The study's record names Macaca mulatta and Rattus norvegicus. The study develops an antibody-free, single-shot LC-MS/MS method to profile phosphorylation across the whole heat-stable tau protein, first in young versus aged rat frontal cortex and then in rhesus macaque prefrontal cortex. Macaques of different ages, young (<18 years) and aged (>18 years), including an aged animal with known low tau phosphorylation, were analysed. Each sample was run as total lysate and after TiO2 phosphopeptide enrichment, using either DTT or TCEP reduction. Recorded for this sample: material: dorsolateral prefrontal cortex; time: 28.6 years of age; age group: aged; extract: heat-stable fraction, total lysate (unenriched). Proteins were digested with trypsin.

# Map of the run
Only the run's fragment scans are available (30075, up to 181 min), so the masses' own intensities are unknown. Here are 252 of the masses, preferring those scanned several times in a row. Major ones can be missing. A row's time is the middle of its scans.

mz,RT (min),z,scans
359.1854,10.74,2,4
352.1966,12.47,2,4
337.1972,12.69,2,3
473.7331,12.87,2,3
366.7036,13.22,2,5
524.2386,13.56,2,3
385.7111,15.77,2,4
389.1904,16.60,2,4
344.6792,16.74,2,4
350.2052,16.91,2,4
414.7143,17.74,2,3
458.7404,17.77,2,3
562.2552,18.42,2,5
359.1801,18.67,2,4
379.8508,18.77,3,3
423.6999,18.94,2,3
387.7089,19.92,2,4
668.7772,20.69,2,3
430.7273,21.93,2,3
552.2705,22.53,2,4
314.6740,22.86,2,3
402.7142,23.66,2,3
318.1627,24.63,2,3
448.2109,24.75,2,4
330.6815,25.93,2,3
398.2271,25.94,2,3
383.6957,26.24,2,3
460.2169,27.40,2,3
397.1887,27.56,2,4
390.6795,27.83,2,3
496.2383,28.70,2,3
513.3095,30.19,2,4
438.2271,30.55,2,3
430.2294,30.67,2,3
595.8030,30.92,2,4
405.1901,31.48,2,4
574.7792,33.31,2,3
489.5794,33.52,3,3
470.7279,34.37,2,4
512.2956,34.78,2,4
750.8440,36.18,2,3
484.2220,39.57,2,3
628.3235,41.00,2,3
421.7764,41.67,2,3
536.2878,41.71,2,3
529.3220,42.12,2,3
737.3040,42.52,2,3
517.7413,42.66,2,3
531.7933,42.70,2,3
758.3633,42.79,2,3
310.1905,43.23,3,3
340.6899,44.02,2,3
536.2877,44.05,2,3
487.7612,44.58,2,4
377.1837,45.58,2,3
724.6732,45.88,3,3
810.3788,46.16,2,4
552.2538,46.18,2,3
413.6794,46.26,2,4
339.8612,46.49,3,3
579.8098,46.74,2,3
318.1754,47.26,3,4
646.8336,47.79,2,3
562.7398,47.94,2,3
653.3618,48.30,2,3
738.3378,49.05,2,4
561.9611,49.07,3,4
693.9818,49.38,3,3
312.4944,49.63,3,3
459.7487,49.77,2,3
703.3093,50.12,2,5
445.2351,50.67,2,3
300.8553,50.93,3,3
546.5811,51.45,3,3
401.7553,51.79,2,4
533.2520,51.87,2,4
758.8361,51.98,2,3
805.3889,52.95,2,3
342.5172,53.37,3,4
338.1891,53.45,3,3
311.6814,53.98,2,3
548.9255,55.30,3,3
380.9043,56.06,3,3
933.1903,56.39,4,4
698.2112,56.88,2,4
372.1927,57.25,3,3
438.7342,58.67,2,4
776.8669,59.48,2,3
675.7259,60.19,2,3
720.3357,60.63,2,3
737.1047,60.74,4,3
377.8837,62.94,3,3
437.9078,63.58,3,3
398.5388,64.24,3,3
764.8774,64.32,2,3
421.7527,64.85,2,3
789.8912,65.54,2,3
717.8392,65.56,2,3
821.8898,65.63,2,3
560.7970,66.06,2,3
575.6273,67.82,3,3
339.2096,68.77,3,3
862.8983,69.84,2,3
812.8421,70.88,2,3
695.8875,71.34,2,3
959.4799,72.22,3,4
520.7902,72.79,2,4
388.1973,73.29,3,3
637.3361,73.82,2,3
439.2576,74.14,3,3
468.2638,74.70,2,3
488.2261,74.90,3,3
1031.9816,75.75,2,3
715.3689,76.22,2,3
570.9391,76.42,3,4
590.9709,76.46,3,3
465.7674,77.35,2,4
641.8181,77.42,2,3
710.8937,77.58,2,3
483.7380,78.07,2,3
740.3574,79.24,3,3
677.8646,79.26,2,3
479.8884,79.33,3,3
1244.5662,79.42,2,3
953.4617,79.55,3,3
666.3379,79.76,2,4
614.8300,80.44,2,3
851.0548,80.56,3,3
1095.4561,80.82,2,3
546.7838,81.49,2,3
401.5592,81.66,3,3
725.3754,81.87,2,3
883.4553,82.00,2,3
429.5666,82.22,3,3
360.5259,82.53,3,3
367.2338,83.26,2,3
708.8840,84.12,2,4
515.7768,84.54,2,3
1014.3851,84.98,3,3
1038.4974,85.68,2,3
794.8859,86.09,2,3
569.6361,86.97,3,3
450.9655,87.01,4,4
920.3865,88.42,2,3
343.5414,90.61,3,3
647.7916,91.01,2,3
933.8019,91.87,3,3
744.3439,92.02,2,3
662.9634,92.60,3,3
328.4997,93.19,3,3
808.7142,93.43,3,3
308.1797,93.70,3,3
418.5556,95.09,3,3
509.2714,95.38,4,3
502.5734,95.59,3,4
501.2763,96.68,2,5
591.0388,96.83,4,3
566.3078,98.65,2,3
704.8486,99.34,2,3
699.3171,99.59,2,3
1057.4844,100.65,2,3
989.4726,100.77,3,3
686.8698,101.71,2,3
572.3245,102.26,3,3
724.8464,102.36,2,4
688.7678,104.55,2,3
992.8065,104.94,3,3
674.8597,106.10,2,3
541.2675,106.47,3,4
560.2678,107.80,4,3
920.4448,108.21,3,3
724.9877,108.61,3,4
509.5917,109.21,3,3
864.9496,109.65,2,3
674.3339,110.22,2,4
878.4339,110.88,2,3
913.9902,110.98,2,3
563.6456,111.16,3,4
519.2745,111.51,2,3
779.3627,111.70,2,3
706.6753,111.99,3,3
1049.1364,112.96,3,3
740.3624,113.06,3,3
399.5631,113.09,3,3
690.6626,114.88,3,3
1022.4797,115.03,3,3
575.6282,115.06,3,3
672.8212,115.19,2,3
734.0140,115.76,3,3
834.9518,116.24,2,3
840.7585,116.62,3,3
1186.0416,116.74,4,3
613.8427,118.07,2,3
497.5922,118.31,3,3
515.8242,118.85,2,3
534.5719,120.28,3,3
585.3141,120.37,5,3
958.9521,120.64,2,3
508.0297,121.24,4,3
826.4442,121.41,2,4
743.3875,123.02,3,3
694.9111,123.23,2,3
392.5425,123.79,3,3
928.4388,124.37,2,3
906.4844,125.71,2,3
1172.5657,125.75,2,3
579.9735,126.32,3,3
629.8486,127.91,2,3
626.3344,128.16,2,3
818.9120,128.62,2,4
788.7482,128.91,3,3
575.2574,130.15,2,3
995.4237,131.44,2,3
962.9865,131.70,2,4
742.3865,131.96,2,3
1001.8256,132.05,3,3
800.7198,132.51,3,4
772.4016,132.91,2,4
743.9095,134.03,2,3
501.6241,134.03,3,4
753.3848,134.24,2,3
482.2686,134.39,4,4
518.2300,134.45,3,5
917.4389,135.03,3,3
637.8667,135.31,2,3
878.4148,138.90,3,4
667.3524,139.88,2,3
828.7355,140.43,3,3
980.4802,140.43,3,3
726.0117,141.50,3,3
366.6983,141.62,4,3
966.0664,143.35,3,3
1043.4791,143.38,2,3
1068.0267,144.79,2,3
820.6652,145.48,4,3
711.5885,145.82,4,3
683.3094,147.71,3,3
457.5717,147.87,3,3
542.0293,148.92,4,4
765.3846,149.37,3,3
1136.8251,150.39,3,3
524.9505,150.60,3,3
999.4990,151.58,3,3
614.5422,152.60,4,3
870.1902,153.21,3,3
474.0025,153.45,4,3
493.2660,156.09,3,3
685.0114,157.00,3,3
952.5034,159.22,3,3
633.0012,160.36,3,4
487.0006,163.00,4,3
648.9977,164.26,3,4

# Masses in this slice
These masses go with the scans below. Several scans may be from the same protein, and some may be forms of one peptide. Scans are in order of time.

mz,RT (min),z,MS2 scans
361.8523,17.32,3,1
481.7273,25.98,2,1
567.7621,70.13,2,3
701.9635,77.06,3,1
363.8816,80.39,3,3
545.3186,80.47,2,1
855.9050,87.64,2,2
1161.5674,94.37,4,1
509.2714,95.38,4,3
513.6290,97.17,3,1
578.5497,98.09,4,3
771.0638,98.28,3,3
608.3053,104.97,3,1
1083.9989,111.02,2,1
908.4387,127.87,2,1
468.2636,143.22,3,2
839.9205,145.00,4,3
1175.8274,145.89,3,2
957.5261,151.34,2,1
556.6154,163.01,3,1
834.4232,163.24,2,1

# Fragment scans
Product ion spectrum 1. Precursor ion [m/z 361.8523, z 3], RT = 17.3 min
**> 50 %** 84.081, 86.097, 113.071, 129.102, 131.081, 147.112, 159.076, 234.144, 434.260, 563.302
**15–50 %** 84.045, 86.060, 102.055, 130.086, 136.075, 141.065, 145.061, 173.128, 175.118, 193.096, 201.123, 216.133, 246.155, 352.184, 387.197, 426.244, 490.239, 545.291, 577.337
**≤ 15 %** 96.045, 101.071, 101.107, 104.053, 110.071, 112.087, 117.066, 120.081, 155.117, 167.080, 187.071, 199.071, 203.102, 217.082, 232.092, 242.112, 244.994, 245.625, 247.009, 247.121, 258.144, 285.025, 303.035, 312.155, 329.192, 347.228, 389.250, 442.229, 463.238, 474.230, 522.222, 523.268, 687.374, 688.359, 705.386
Fragment matches: 147.112 y1, 705.386 y6, 463.238 y8++, 159.076 b2, 129.102 y1-H2O, 130.086 y1-NH3, 687.374 y6-H2O, 688.359 y6-NH3, 141.065 b2-H2O, 131.081 a2, 84.045 imm(Q-NH3), 84.081 imm(K-NH3), 101.071 imm(Q), 101.107 imm(K), 136.075 imm(Y)
First choice: ASGYQSSQKK (strong, 90%)

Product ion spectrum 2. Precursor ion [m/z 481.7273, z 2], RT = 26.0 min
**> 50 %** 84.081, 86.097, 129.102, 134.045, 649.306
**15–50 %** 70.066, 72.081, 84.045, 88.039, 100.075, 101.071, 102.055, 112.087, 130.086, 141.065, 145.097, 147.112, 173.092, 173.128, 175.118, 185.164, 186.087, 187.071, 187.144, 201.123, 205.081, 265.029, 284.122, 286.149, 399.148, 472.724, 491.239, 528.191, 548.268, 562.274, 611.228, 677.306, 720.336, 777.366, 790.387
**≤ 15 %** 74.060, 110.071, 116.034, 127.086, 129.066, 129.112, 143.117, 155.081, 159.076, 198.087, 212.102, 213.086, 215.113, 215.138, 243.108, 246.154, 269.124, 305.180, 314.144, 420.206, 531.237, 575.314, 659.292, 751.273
Fragment matches: 175.118 y1, 491.239 y4, 562.274 y5, 649.306 y6, 720.336 y7, 777.366 y8, 186.087 b3, 243.108 b4, 314.144 b5, 215.113 a4, 286.149 a5, 472.724 precursor-H2O++, 72.081 imm(V), 112.087 imm(R-NH3), 129.112 imm(R)
First choice: GGAGASAGVC(cam)R (very strong, 99%)

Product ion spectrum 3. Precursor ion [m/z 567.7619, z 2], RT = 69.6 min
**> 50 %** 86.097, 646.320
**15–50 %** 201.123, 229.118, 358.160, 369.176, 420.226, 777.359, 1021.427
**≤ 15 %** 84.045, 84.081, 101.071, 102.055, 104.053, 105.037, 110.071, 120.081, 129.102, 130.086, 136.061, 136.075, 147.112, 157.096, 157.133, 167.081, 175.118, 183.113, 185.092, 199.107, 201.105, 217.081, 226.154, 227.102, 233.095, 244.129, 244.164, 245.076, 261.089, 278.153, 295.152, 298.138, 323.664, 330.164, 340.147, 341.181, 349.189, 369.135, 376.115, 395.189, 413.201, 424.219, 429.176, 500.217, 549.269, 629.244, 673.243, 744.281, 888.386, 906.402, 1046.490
Fragment matches: 147.112 y1, 278.153 y2, 349.189 y3, 420.226 y4, 549.269 y5, 646.320 y6, 323.664 y6++, 777.359 y7, 906.402 y8, 1021.427 y9, 229.118 b2, 358.160 b3, 129.102 y1-H2O, 130.086 y1-NH3, 888.386 y8-H2O, 340.147 b3-H2O, 201.123 a2, 330.164 a3, 199.107 internal PE-CO, 217.081 internal DE-CO, 227.102 internal PE, 233.095 internal EM-CO, 245.076 internal DE, 261.089 internal EM, 298.138 internal PEA, 369.176 internal PEAA, 376.115 internal DEM, 429.176 internal MPEA, 500.217 internal PEAAM, 84.045 imm(E-H2O), 84.081 imm(K-NH3), 86.097 imm(L/I), 102.055 imm(E), 104.053 imm(M)
First choice: IDEMPEAAMK (very strong, 99%)

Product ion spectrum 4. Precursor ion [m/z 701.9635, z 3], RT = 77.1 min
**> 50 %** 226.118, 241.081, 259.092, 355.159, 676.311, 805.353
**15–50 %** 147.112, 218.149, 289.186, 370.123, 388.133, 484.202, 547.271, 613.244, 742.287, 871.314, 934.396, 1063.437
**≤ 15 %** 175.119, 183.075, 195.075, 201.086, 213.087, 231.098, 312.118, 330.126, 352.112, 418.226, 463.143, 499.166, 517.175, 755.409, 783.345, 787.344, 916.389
Fragment matches: 147.112 y1, 218.149 y2, 289.186 y3, 418.226 y4, 547.271 y5, 676.311 y6, 805.353 y7, 934.396 y8, 1063.437 y9, 783.345 b7, 787.344 y7-H2O, 916.389 y8-H2O, 312.118 internal EEA-H2O, 330.126 internal EEA, 355.159 internal PQE, 370.123 internal EEE-H2O, 388.133 internal EEE, 484.202 internal PQEE, 517.175 internal EEEE, 613.244 internal PQEEE, 742.287 internal PQEEEE
First choice: GLPQEEEEEEEEEEEAAK (very strong, 99%)

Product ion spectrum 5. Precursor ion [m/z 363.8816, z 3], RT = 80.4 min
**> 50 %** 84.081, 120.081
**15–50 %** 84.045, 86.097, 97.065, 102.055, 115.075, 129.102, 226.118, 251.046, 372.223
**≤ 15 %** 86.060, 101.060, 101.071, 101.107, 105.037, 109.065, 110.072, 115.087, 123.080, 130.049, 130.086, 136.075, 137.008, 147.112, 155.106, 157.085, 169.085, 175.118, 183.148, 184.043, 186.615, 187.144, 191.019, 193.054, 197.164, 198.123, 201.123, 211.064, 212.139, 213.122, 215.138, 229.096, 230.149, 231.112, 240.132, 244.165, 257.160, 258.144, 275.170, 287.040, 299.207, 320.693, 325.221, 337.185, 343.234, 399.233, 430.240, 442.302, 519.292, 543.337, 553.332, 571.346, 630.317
Fragment matches: 147.112 y1, 275.170 y2, 372.223 y3, 186.615 y3++, 519.292 y4, 230.149 b2, 343.234 b3, 442.302 b4, 571.346 b5, 129.102 y1-H2O, 130.086 y1-NH3, 257.160 y2-H2O, 258.144 y2-NH3, 630.317 y5-H2O, 212.139 b2-H2O, 213.122 b2-NH3, 325.221 b3-H2O, 553.332 b5-H2O, 399.233 b7-H2O++, 101.107 a1, 187.144 internal TL-CO, 198.123 internal PQ-CO, 215.138 internal TL, 226.118 internal PQ, 84.045 imm(E-H2O), 84.081 imm(K-NH3), 86.097 imm(L/I), 101.071 imm(Q), 102.055 imm(E), 120.081 imm(F)
First choice: KTLVEFPQK (very strong, 99%)

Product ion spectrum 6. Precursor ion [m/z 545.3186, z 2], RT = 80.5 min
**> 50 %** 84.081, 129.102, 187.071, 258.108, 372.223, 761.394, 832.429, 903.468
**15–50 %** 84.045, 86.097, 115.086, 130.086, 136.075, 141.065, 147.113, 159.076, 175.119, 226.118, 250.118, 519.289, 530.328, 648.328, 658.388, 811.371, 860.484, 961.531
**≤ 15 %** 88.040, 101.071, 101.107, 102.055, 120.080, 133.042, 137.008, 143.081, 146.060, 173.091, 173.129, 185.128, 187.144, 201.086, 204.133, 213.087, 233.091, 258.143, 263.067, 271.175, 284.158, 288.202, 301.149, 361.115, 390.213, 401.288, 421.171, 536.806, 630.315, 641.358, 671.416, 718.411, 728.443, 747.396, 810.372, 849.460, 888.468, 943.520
Same neutral mass as scan 5, in a different charge state and at about the same time. Shared peaks include scan 5's y1, y3 and y4.
Fragment matches: 147.113 y1, 372.223 y3, 519.289 y4, 648.328 y5, 747.396 y6, 860.484 y7, 961.531 y8, 718.411 b6, 943.520 b8, 129.102 y1-H2O, 130.086 y1-NH3, 258.143 y2-NH3, 630.315 y5-H2O, 101.107 a1, 536.806 precursor-NH3++, 84.045 imm(E-H2O), 84.081 imm(K-NH3), 86.097 imm(L/I), 101.071 imm(Q), 102.055 imm(E), 120.080 imm(F)
First choice: KTLVEFPQK (very strong, 99%)

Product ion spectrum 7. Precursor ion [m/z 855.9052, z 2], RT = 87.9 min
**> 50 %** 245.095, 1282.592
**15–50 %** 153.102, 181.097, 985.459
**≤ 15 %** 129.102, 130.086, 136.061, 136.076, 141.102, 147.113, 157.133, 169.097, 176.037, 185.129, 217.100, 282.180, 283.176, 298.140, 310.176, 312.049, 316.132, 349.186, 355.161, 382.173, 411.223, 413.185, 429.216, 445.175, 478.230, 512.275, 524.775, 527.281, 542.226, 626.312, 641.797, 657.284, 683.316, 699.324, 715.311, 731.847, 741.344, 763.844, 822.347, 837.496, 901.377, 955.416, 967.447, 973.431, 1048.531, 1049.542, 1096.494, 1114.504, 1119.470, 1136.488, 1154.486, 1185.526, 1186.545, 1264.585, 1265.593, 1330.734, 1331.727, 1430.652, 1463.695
Fragment matches: 147.113 y1, 310.176 y2, 411.223 y3, 512.275 y4, 626.312 y5, 741.344 y6, 985.459 y8, 1114.504 y9, 1185.526 y10, 1282.592 y11, 641.797 y11++, 715.311 y12++, 763.844 y13++, 185.129 b2, 282.180 b3, 429.216 b4, 129.102 y1-H2O, 130.086 y1-NH3, 967.447 y8-H2O, 1096.494 y9-H2O, 1264.585 y11-H2O, 683.316 y12-CH4SO++, 731.847 y13-CH4SO++, 157.133 a2, 141.102 internal AP-CO, 169.097 internal AP, 217.100 internal PM(ox)-CO, 245.095 internal PM(ox), 298.140 internal PAE, 316.132 internal APM(ox), 413.185 internal APM(ox)P, 445.175 internal M(ox)PAE, 542.226 internal PM(ox)PAE, 657.284 internal PAEPFD, 136.076 imm(Y), 1265.593 y11-H2O 13C
First choice: LAPM(ox)PAEPFDNTTYK (very strong, 99%)

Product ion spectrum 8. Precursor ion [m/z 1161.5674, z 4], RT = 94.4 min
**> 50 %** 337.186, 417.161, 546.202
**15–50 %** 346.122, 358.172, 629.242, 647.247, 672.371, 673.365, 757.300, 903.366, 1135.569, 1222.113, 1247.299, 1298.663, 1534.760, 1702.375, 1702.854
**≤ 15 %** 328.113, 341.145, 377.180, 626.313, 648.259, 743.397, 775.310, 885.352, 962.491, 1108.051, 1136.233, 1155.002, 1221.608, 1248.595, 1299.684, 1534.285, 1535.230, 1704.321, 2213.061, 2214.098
Fragment matches: none
First choice: none found

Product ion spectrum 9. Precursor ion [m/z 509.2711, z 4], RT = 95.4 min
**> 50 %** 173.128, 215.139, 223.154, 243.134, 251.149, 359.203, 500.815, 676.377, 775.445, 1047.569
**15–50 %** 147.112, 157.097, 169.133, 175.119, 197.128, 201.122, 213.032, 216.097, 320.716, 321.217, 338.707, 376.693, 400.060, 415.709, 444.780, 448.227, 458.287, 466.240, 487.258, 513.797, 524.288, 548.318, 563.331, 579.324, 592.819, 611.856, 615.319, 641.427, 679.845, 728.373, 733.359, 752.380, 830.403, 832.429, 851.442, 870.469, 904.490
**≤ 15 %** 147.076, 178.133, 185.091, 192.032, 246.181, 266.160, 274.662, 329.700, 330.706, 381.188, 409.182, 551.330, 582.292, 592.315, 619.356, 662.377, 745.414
Fragment matches: 175.119 y1, 359.203 y3, 487.258 y4, 615.319 y5, 752.380 y6, 376.693 y6++, 851.442 y7, 1047.569 y9, 524.288 y9++, 592.819 y10++, 679.845 y12++, 728.373 y13++, 251.149 b2, 466.240 b4, 579.324 b5, 676.377 b6, 592.315 b11++, 448.227 b4-H2O, 832.429 b8-H2O, 223.154 a2, 551.330 a5, 409.182 internal PSSH
First choice: HLTNLPSSHPVVHQQPSR (very strong, 99%)

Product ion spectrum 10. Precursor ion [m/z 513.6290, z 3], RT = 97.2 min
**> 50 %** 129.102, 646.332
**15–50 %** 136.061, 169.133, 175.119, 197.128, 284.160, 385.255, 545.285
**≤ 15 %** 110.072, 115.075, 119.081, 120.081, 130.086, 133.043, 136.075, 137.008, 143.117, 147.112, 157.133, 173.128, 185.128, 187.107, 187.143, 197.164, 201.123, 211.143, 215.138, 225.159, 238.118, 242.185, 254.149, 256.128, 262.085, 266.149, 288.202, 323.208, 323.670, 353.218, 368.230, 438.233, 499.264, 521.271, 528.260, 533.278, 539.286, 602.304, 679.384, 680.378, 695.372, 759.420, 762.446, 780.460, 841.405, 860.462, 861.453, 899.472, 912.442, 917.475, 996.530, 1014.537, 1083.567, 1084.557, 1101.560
Fragment matches: 175.119 y1, 288.202 y2, 385.255 y3, 545.285 y4, 646.332 y5, 323.670 y5++, 759.420 y6, 860.462 y7, 1014.537 y9, 1101.560 y10, 242.185 b2, 780.460 b8, 368.230 y3-NH3, 528.260 y4-NH3, 899.472 y8-H2O, 996.530 y9-H2O, 499.264 y9-NH3++, 1083.567 y10-H2O, 225.159 b2-NH3, 211.143 b4-NH3++, 762.446 b8-H2O, 169.133 internal PV-CO, 187.107 internal VS, 187.143 internal TI-CO, 197.128 internal PV, 215.138 internal TI, 238.118 internal PGT-H2O, 256.128 internal PGT, 262.085 internal TC(cam), 266.149 internal PVS-H2O, 284.160 internal PVS, 438.233 internal PVSPG, 133.043 imm(C(cam))
First choice: LKPVSPGTITC(cam)PLR (very strong, 98%)

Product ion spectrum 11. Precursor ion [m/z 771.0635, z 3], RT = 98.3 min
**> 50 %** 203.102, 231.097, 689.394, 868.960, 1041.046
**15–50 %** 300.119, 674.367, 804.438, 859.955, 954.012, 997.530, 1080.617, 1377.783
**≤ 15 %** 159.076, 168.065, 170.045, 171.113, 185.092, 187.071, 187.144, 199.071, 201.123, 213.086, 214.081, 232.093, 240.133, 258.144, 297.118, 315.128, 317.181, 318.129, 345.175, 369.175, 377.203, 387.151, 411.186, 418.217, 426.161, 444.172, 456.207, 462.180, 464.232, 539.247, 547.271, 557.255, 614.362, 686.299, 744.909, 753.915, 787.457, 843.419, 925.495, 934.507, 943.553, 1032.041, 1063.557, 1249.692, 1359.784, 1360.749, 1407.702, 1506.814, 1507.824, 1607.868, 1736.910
Fragment matches: 377.203 y3, 464.232 y4, 674.367 y6, 787.457 y7, 943.553 y8, 1080.617 y9, 1377.783 y12, 689.394 y12++, 1506.814 y13, 753.915 y13++, 1607.868 y14, 804.438 y14++, 1736.910 y15, 868.960 y15++, 925.495 y16++, 954.012 y17++, 997.530 y18++, 1041.046 y19++, 231.097 b2, 318.129 b3, 462.180 b5, 258.144 y2-H2O, 1359.784 y12-H2O, 1360.749 y12-NH3, 744.909 y13-H2O++, 859.955 y15-H2O++, 1032.041 y19-H2O++, 213.086 b2-H2O, 300.119 b3-H2O, 387.151 b4-H2O, 444.172 b5-H2O, 557.255 b6-H2O, 686.299 b7-H2O, 203.102 a2, 171.113 internal GI, 201.123 internal TV, 214.081 internal SSG-H2O, 232.093 internal SSG, 345.175 internal SSGI, 1507.824 y13 13C
First choice: TESSGIETEPTVHRLPLSTEK (very strong, 99%)

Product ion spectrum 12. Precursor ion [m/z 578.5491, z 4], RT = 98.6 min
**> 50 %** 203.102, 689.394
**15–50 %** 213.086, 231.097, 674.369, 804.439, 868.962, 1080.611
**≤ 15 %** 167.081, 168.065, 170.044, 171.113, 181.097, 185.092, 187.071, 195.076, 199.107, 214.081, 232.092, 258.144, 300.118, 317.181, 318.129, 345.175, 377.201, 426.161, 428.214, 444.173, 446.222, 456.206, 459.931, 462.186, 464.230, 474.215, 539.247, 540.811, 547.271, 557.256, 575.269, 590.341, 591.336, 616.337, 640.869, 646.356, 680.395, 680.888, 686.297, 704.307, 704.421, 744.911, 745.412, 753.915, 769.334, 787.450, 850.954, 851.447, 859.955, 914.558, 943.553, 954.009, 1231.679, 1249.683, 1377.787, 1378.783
The same neutral mass as scan 11, at another charge and at about the same time. Shared peaks include that scan's y8, y9, y12, y12++, y13++, y14++, y15++ and y17++.
Fragment matches: 377.201 y3, 464.230 y4, 674.369 y6, 787.450 y7, 943.553 y8, 1080.611 y9, 540.811 y9++, 590.341 y10++, 640.869 y11++, 1377.787 y12, 689.394 y12++, 459.931 y12+++, 753.915 y13++, 804.439 y14++, 868.962 y15++, 954.009 y17++, 231.097 b2, 318.129 b3, 462.186 b5, 575.269 b6, 704.307 b7, 258.144 y2-H2O, 446.222 y4-H2O, 680.395 y12-H2O++, 680.888 y12-NH3++, 744.911 y13-H2O++, 859.955 y15-H2O++, 213.086 b2-H2O, 300.118 b3-H2O, 444.173 b5-H2O, 557.256 b6-H2O, 686.297 b7-H2O, 203.102 a2, 547.271 a6, 171.113 internal GI, 181.097 internal PT-H2O, 199.107 internal PT, 214.081 internal SSG-H2O, 232.092 internal SSG, 345.175 internal SSGI, 591.336 internal PTVHR, 704.421 internal PTVHRL, 745.412 y13-H2O++ 13C, 1378.783 y12 13C
First choice: TESSGIETEPTVHRLPLSTEK (very strong, 99%)

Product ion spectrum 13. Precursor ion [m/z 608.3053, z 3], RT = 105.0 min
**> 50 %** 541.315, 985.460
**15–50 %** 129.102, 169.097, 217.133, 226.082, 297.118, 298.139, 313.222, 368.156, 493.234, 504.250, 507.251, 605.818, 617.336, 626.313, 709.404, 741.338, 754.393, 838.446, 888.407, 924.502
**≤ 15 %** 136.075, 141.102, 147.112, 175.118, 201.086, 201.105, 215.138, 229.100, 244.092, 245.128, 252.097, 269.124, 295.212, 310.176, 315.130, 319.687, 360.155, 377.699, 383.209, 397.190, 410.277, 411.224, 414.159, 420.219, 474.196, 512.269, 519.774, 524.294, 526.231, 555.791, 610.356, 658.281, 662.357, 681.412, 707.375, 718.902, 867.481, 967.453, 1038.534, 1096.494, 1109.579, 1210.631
Relative to scan 7, this peptide measures about 112.10 Da heavier. The peaks in common include scan 7's y1, y2, y3, y4, y5, y6 and y8. Moved by the same mass: scan 7's b4 to 541.315 (b5 here).
Fragment matches: 147.112 y1, 310.176 y2, 411.224 y3, 512.269 y4, 626.313 y5, 741.338 y6, 888.407 y7, 985.460 y8, 493.234 y8++, 313.222 b3, 410.277 b4, 541.315 b5, 319.687 b6++, 709.404 b7, 838.446 b8, 129.102 y1-H2O, 967.453 y8-H2O, 1096.494 y9-H2O, 295.212 b3-H2O, 524.294 b5-NH3, 681.412 a7, 141.102 internal AP-CO, 169.097 internal AP, 201.086 internal AE, 201.105 internal PM-CO, 217.133 internal PF-CO, 229.100 internal PM, 245.128 internal PF, 298.139 internal PAE, 360.155 internal PFD, 397.190 internal APMP, 474.196 internal PFDN, 526.231 internal PMPAE, 136.075 imm(Y)
First choice: KLAPMPAEPFDNTTYK (very strong, 99%)

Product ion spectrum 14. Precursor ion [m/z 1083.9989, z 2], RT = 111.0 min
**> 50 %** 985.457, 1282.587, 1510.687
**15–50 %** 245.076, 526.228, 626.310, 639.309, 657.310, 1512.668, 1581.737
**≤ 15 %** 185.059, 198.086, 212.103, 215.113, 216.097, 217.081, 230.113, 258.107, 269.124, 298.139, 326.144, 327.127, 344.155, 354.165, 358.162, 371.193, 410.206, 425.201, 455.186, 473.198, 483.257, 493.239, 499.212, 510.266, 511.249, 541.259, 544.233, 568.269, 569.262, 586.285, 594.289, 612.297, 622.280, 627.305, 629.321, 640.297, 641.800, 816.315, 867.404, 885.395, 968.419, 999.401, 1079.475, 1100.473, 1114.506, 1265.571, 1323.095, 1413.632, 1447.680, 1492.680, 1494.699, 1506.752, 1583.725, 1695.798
Relative to scan 7, the neutral mass is about 456.19 Da heavier. The peaks in common include that scan's y5, y8, y9, y11 and y11++.
Fragment matches: 626.310 y5, 985.457 y8, 1114.506 y9, 1282.587 y11, 641.800 y11++, 1413.632 y12, 1510.687 y13, 1581.737 y14, 216.097 b3, 344.155 b4, 473.198 b5, 586.285 b6, 657.310 b7, 968.419 y8-NH3, 1265.571 y11-NH3, 1492.680 y13-H2O, 198.086 b3-H2O, 326.144 b4-H2O, 327.127 b4-NH3, 455.186 b5-H2O, 568.269 b6-H2O, 569.262 b6-NH3, 639.309 b7-H2O, 640.297 b7-NH3, 867.404 b9-H2O, 629.321 a7, 212.103 internal TQ-H2O, 230.113 internal TQ, 258.107 internal QE, 298.139 internal PAE, 371.193 internal QEL, 526.228 internal PMPAE
First choice: GGTQELAPMPAEPFDNTTYK (very strong, 99%)

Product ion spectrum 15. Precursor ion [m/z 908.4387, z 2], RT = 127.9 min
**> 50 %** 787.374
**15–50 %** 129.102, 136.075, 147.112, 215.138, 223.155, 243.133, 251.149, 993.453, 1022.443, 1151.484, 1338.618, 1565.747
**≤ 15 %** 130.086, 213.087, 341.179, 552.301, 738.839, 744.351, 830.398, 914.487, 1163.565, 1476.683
Fragment matches: 147.112 y1, 552.301 y4, 830.398 y6, 993.453 y7, 1163.565 y9, 1476.683 y12, 738.839 y12++, 787.374 y13++, 243.133 b2, 129.102 y1-H2O, 130.086 y1-NH3, 215.138 a2, 213.087 internal PD, 136.075 imm(Y)
First choice: IEPPDTGLYYDEYLK (very strong, 99%)

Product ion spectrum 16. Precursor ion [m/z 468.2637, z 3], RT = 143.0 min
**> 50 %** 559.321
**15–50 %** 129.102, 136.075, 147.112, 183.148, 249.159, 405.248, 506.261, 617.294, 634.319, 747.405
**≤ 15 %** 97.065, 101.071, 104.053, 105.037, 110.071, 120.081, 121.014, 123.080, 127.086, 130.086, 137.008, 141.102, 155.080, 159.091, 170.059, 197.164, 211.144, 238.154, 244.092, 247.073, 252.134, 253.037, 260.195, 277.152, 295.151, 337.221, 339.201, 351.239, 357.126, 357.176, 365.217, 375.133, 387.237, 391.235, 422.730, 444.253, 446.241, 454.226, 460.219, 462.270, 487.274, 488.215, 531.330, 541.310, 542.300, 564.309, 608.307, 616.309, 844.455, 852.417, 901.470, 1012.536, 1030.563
Fragment matches: none
First choice: unassigned

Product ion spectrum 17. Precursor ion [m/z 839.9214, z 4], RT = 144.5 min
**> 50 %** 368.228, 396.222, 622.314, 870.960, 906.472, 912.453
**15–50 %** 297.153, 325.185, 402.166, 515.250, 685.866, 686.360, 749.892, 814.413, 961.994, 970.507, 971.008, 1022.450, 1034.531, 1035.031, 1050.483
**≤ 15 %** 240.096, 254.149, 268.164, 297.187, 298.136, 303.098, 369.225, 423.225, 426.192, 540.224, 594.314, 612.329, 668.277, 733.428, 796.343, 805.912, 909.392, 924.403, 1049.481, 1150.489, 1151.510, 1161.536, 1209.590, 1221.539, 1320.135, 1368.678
Fragment matches: 612.329 y12++, 685.866 y13++, 749.892 y14++, 814.413 y15++, 870.960 y16++, 906.472 y17++, 970.507 y18++, 1034.531 y19++, 912.453 y25+++, 297.153 b4, 396.222 b5, 622.314 b7, 1161.536 b12, 961.994 y18-NH3++, 368.228 a5, 268.164 internal APV, 325.185 internal GAPV, 540.224 internal PPSEE, 971.008 y18++ 13C, 1035.031 y19++ 13C
First choice: AGAPVPEPPSEEQQQALEQFASAAAHSTPVRR (strong, 90%)

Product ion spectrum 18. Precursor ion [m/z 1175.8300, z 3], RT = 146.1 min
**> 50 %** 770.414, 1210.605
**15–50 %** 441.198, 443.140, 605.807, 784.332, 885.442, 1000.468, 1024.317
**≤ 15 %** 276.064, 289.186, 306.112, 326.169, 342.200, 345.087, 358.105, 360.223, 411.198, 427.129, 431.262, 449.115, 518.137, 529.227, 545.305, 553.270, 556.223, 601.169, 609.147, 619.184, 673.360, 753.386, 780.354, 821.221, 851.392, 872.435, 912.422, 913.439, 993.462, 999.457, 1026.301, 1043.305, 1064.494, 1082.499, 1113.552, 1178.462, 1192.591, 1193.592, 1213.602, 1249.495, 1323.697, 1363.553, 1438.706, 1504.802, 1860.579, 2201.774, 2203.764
Fragment matches: none
First choice: not identified

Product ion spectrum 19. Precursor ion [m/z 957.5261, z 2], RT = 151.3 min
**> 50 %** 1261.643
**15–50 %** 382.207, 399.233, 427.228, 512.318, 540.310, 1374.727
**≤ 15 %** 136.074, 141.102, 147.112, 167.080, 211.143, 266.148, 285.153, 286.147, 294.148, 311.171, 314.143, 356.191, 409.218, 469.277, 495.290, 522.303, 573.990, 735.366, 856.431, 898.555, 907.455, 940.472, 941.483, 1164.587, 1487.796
Fragment matches: 147.112 y1, 735.366 y6, 907.455 y8, 1164.587 y11, 1261.643 y12, 1374.727 y13, 1487.796 y14, 314.143 b5, 427.228 b6, 540.310 b7, 409.218 b6-H2O, 522.303 b7-H2O, 399.233 a6, 512.318 a7, 211.143 internal LP, 285.153 internal GGGL
First choice: AAGGGLILPGSLTASLEC(cam)VK (strong, 90%)

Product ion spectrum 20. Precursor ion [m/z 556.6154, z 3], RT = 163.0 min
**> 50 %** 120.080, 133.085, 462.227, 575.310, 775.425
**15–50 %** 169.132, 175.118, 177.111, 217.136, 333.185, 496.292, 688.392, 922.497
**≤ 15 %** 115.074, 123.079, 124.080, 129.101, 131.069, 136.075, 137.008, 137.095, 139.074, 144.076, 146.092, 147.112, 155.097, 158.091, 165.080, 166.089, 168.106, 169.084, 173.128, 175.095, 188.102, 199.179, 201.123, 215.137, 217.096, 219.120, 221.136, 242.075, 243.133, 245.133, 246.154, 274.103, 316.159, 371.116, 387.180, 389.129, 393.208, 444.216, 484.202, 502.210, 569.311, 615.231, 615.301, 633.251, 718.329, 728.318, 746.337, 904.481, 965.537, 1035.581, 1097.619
Fragment matches: 175.118 y1, 246.154 y2, 333.185 y3, 462.227 y4, 575.310 y5, 688.392 y6, 775.425 y7, 922.497 y8, 1035.581 y9, 245.133 b2, 633.251 b6, 746.337 b7, 158.091 y1-NH3, 316.159 y3-NH3, 444.216 y4-H2O, 904.481 y8-H2O, 615.231 b6-H2O, 728.318 b7-H2O, 217.136 a2, 173.128 internal SL-CO, 201.123 internal SL, 215.137 internal EI-CO, 243.133 internal EI, 274.103 internal GSE, 389.129 internal DGSE, 120.080 imm(F)
First choice: LMDGSEIFSLLESAR (very strong, 99%)

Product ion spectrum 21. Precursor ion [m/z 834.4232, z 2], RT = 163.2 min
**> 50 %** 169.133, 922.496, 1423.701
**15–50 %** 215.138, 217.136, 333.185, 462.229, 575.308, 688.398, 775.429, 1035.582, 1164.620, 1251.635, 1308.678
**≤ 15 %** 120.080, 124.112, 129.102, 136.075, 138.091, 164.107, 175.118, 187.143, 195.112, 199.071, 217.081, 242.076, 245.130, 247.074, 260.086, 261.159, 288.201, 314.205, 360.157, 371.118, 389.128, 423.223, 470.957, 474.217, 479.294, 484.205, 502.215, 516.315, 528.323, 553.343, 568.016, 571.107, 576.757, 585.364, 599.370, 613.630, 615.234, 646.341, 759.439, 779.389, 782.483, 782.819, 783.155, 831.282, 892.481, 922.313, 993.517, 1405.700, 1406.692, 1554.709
Same neutral mass as scan 20, in a different charge state and at about the same time. The peaks in common include that scan's y1, y3, y4, y5, y6, y7, y8 and y9.
Fragment matches: 175.118 y1, 333.185 y3, 462.229 y4, 575.308 y5, 688.398 y6, 775.429 y7, 922.496 y8, 1035.582 y9, 1164.620 y10, 1308.678 y12, 1423.701 y13, 245.130 b2, 360.157 b3, 1405.700 y13-H2O, 1406.692 y13-NH3, 615.234 b6-H2O, 217.136 a2, 199.071 internal SE-H2O, 217.081 internal SE, 242.076 internal DGS-H2O, 247.074 internal MD, 260.086 internal DGS, 261.159 internal IF, 314.205 internal SLL, 389.128 internal DGSE, 120.080 imm(F)
First choice: LMDGSEIFSLLESAR (very strong, 99%)

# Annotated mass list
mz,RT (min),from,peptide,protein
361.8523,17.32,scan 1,ASGYQSSQKK,HDGF
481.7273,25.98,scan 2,GGAGASAGVC(cam)R,AMER2
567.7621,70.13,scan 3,IDEMPEAAMK,HDGF
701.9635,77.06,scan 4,GLPQEEEEEEEEEEEAAK,HDGF
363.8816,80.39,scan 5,KTLVEFPQK,NDUFV3
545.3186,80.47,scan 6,KTLVEFPQK,NDUFV3
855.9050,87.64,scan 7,LAPM(ox)PAEPFDNTTYK,NDUFV3
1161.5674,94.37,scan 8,unassigned,-
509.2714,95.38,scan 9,HLTNLPSSHPVVHQQPSR,AMER2
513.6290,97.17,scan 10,LKPVSPGTITC(cam)PLR,AMER2
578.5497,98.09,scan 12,TESSGIETEPTVHRLPLSTEK,4.1B (A0A8J8YRG2)
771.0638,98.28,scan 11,TESSGIETEPTVHRLPLSTEK,4.1B (A0A8J8YRG2)
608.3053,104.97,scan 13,KLAPMPAEPFDNTTYK,a variant or close relative of NDUFV3
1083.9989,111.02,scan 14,GGTQELAPMPAEPFDNTTYK,NDUFV3
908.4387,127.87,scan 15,IEPPDTGLYYDEYLK,NUCB2
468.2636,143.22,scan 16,unassigned,-
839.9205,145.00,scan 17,AGAPVPEPPSEEQQQALEQFASAAAHSTPVRR,4.1B (A0A8J8YRG2)
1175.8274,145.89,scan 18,unassigned,-
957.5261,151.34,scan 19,AAGGGLILPGSLTASLEC(cam)VK,AMER2
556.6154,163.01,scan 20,LMDGSEIFSLLESAR,4.1B (A0A8J8YRG2)
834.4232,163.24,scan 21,LMDGSEIFSLLESAR,4.1B (A0A8J8YRG2)

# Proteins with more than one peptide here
- Scans 1, 3 and 4: 3 peptides of Heparin binding growth factor (HDGF, H9EWD6). These scans cover residues 30-39, 97-106 and 209-226 of its 240 residues.
- Scans 2, 9, 10 and 19: 4 peptides of APC membrane recruitment protein 2 (AMER2, F7HQM9). These scans cover residues 17-27, 217-236, 463-476 and 493-510 of its 550 residues.
- Scans 5, 6, 7, 13 and 14: 4 peptides of NADH dehydrogenase [ubiquinone] flavoprotein 3, mitochondrial isoform a (NDUFV3, H9FUU3) or of its close relatives.
- Scans 11, 12, 17, 20 and 21: 3 peptides of 4.1B (EGK_09544, A0A8J8YRG2). These scans cover residues 29-60, 792-806 and 830-850 of its 1087 residues.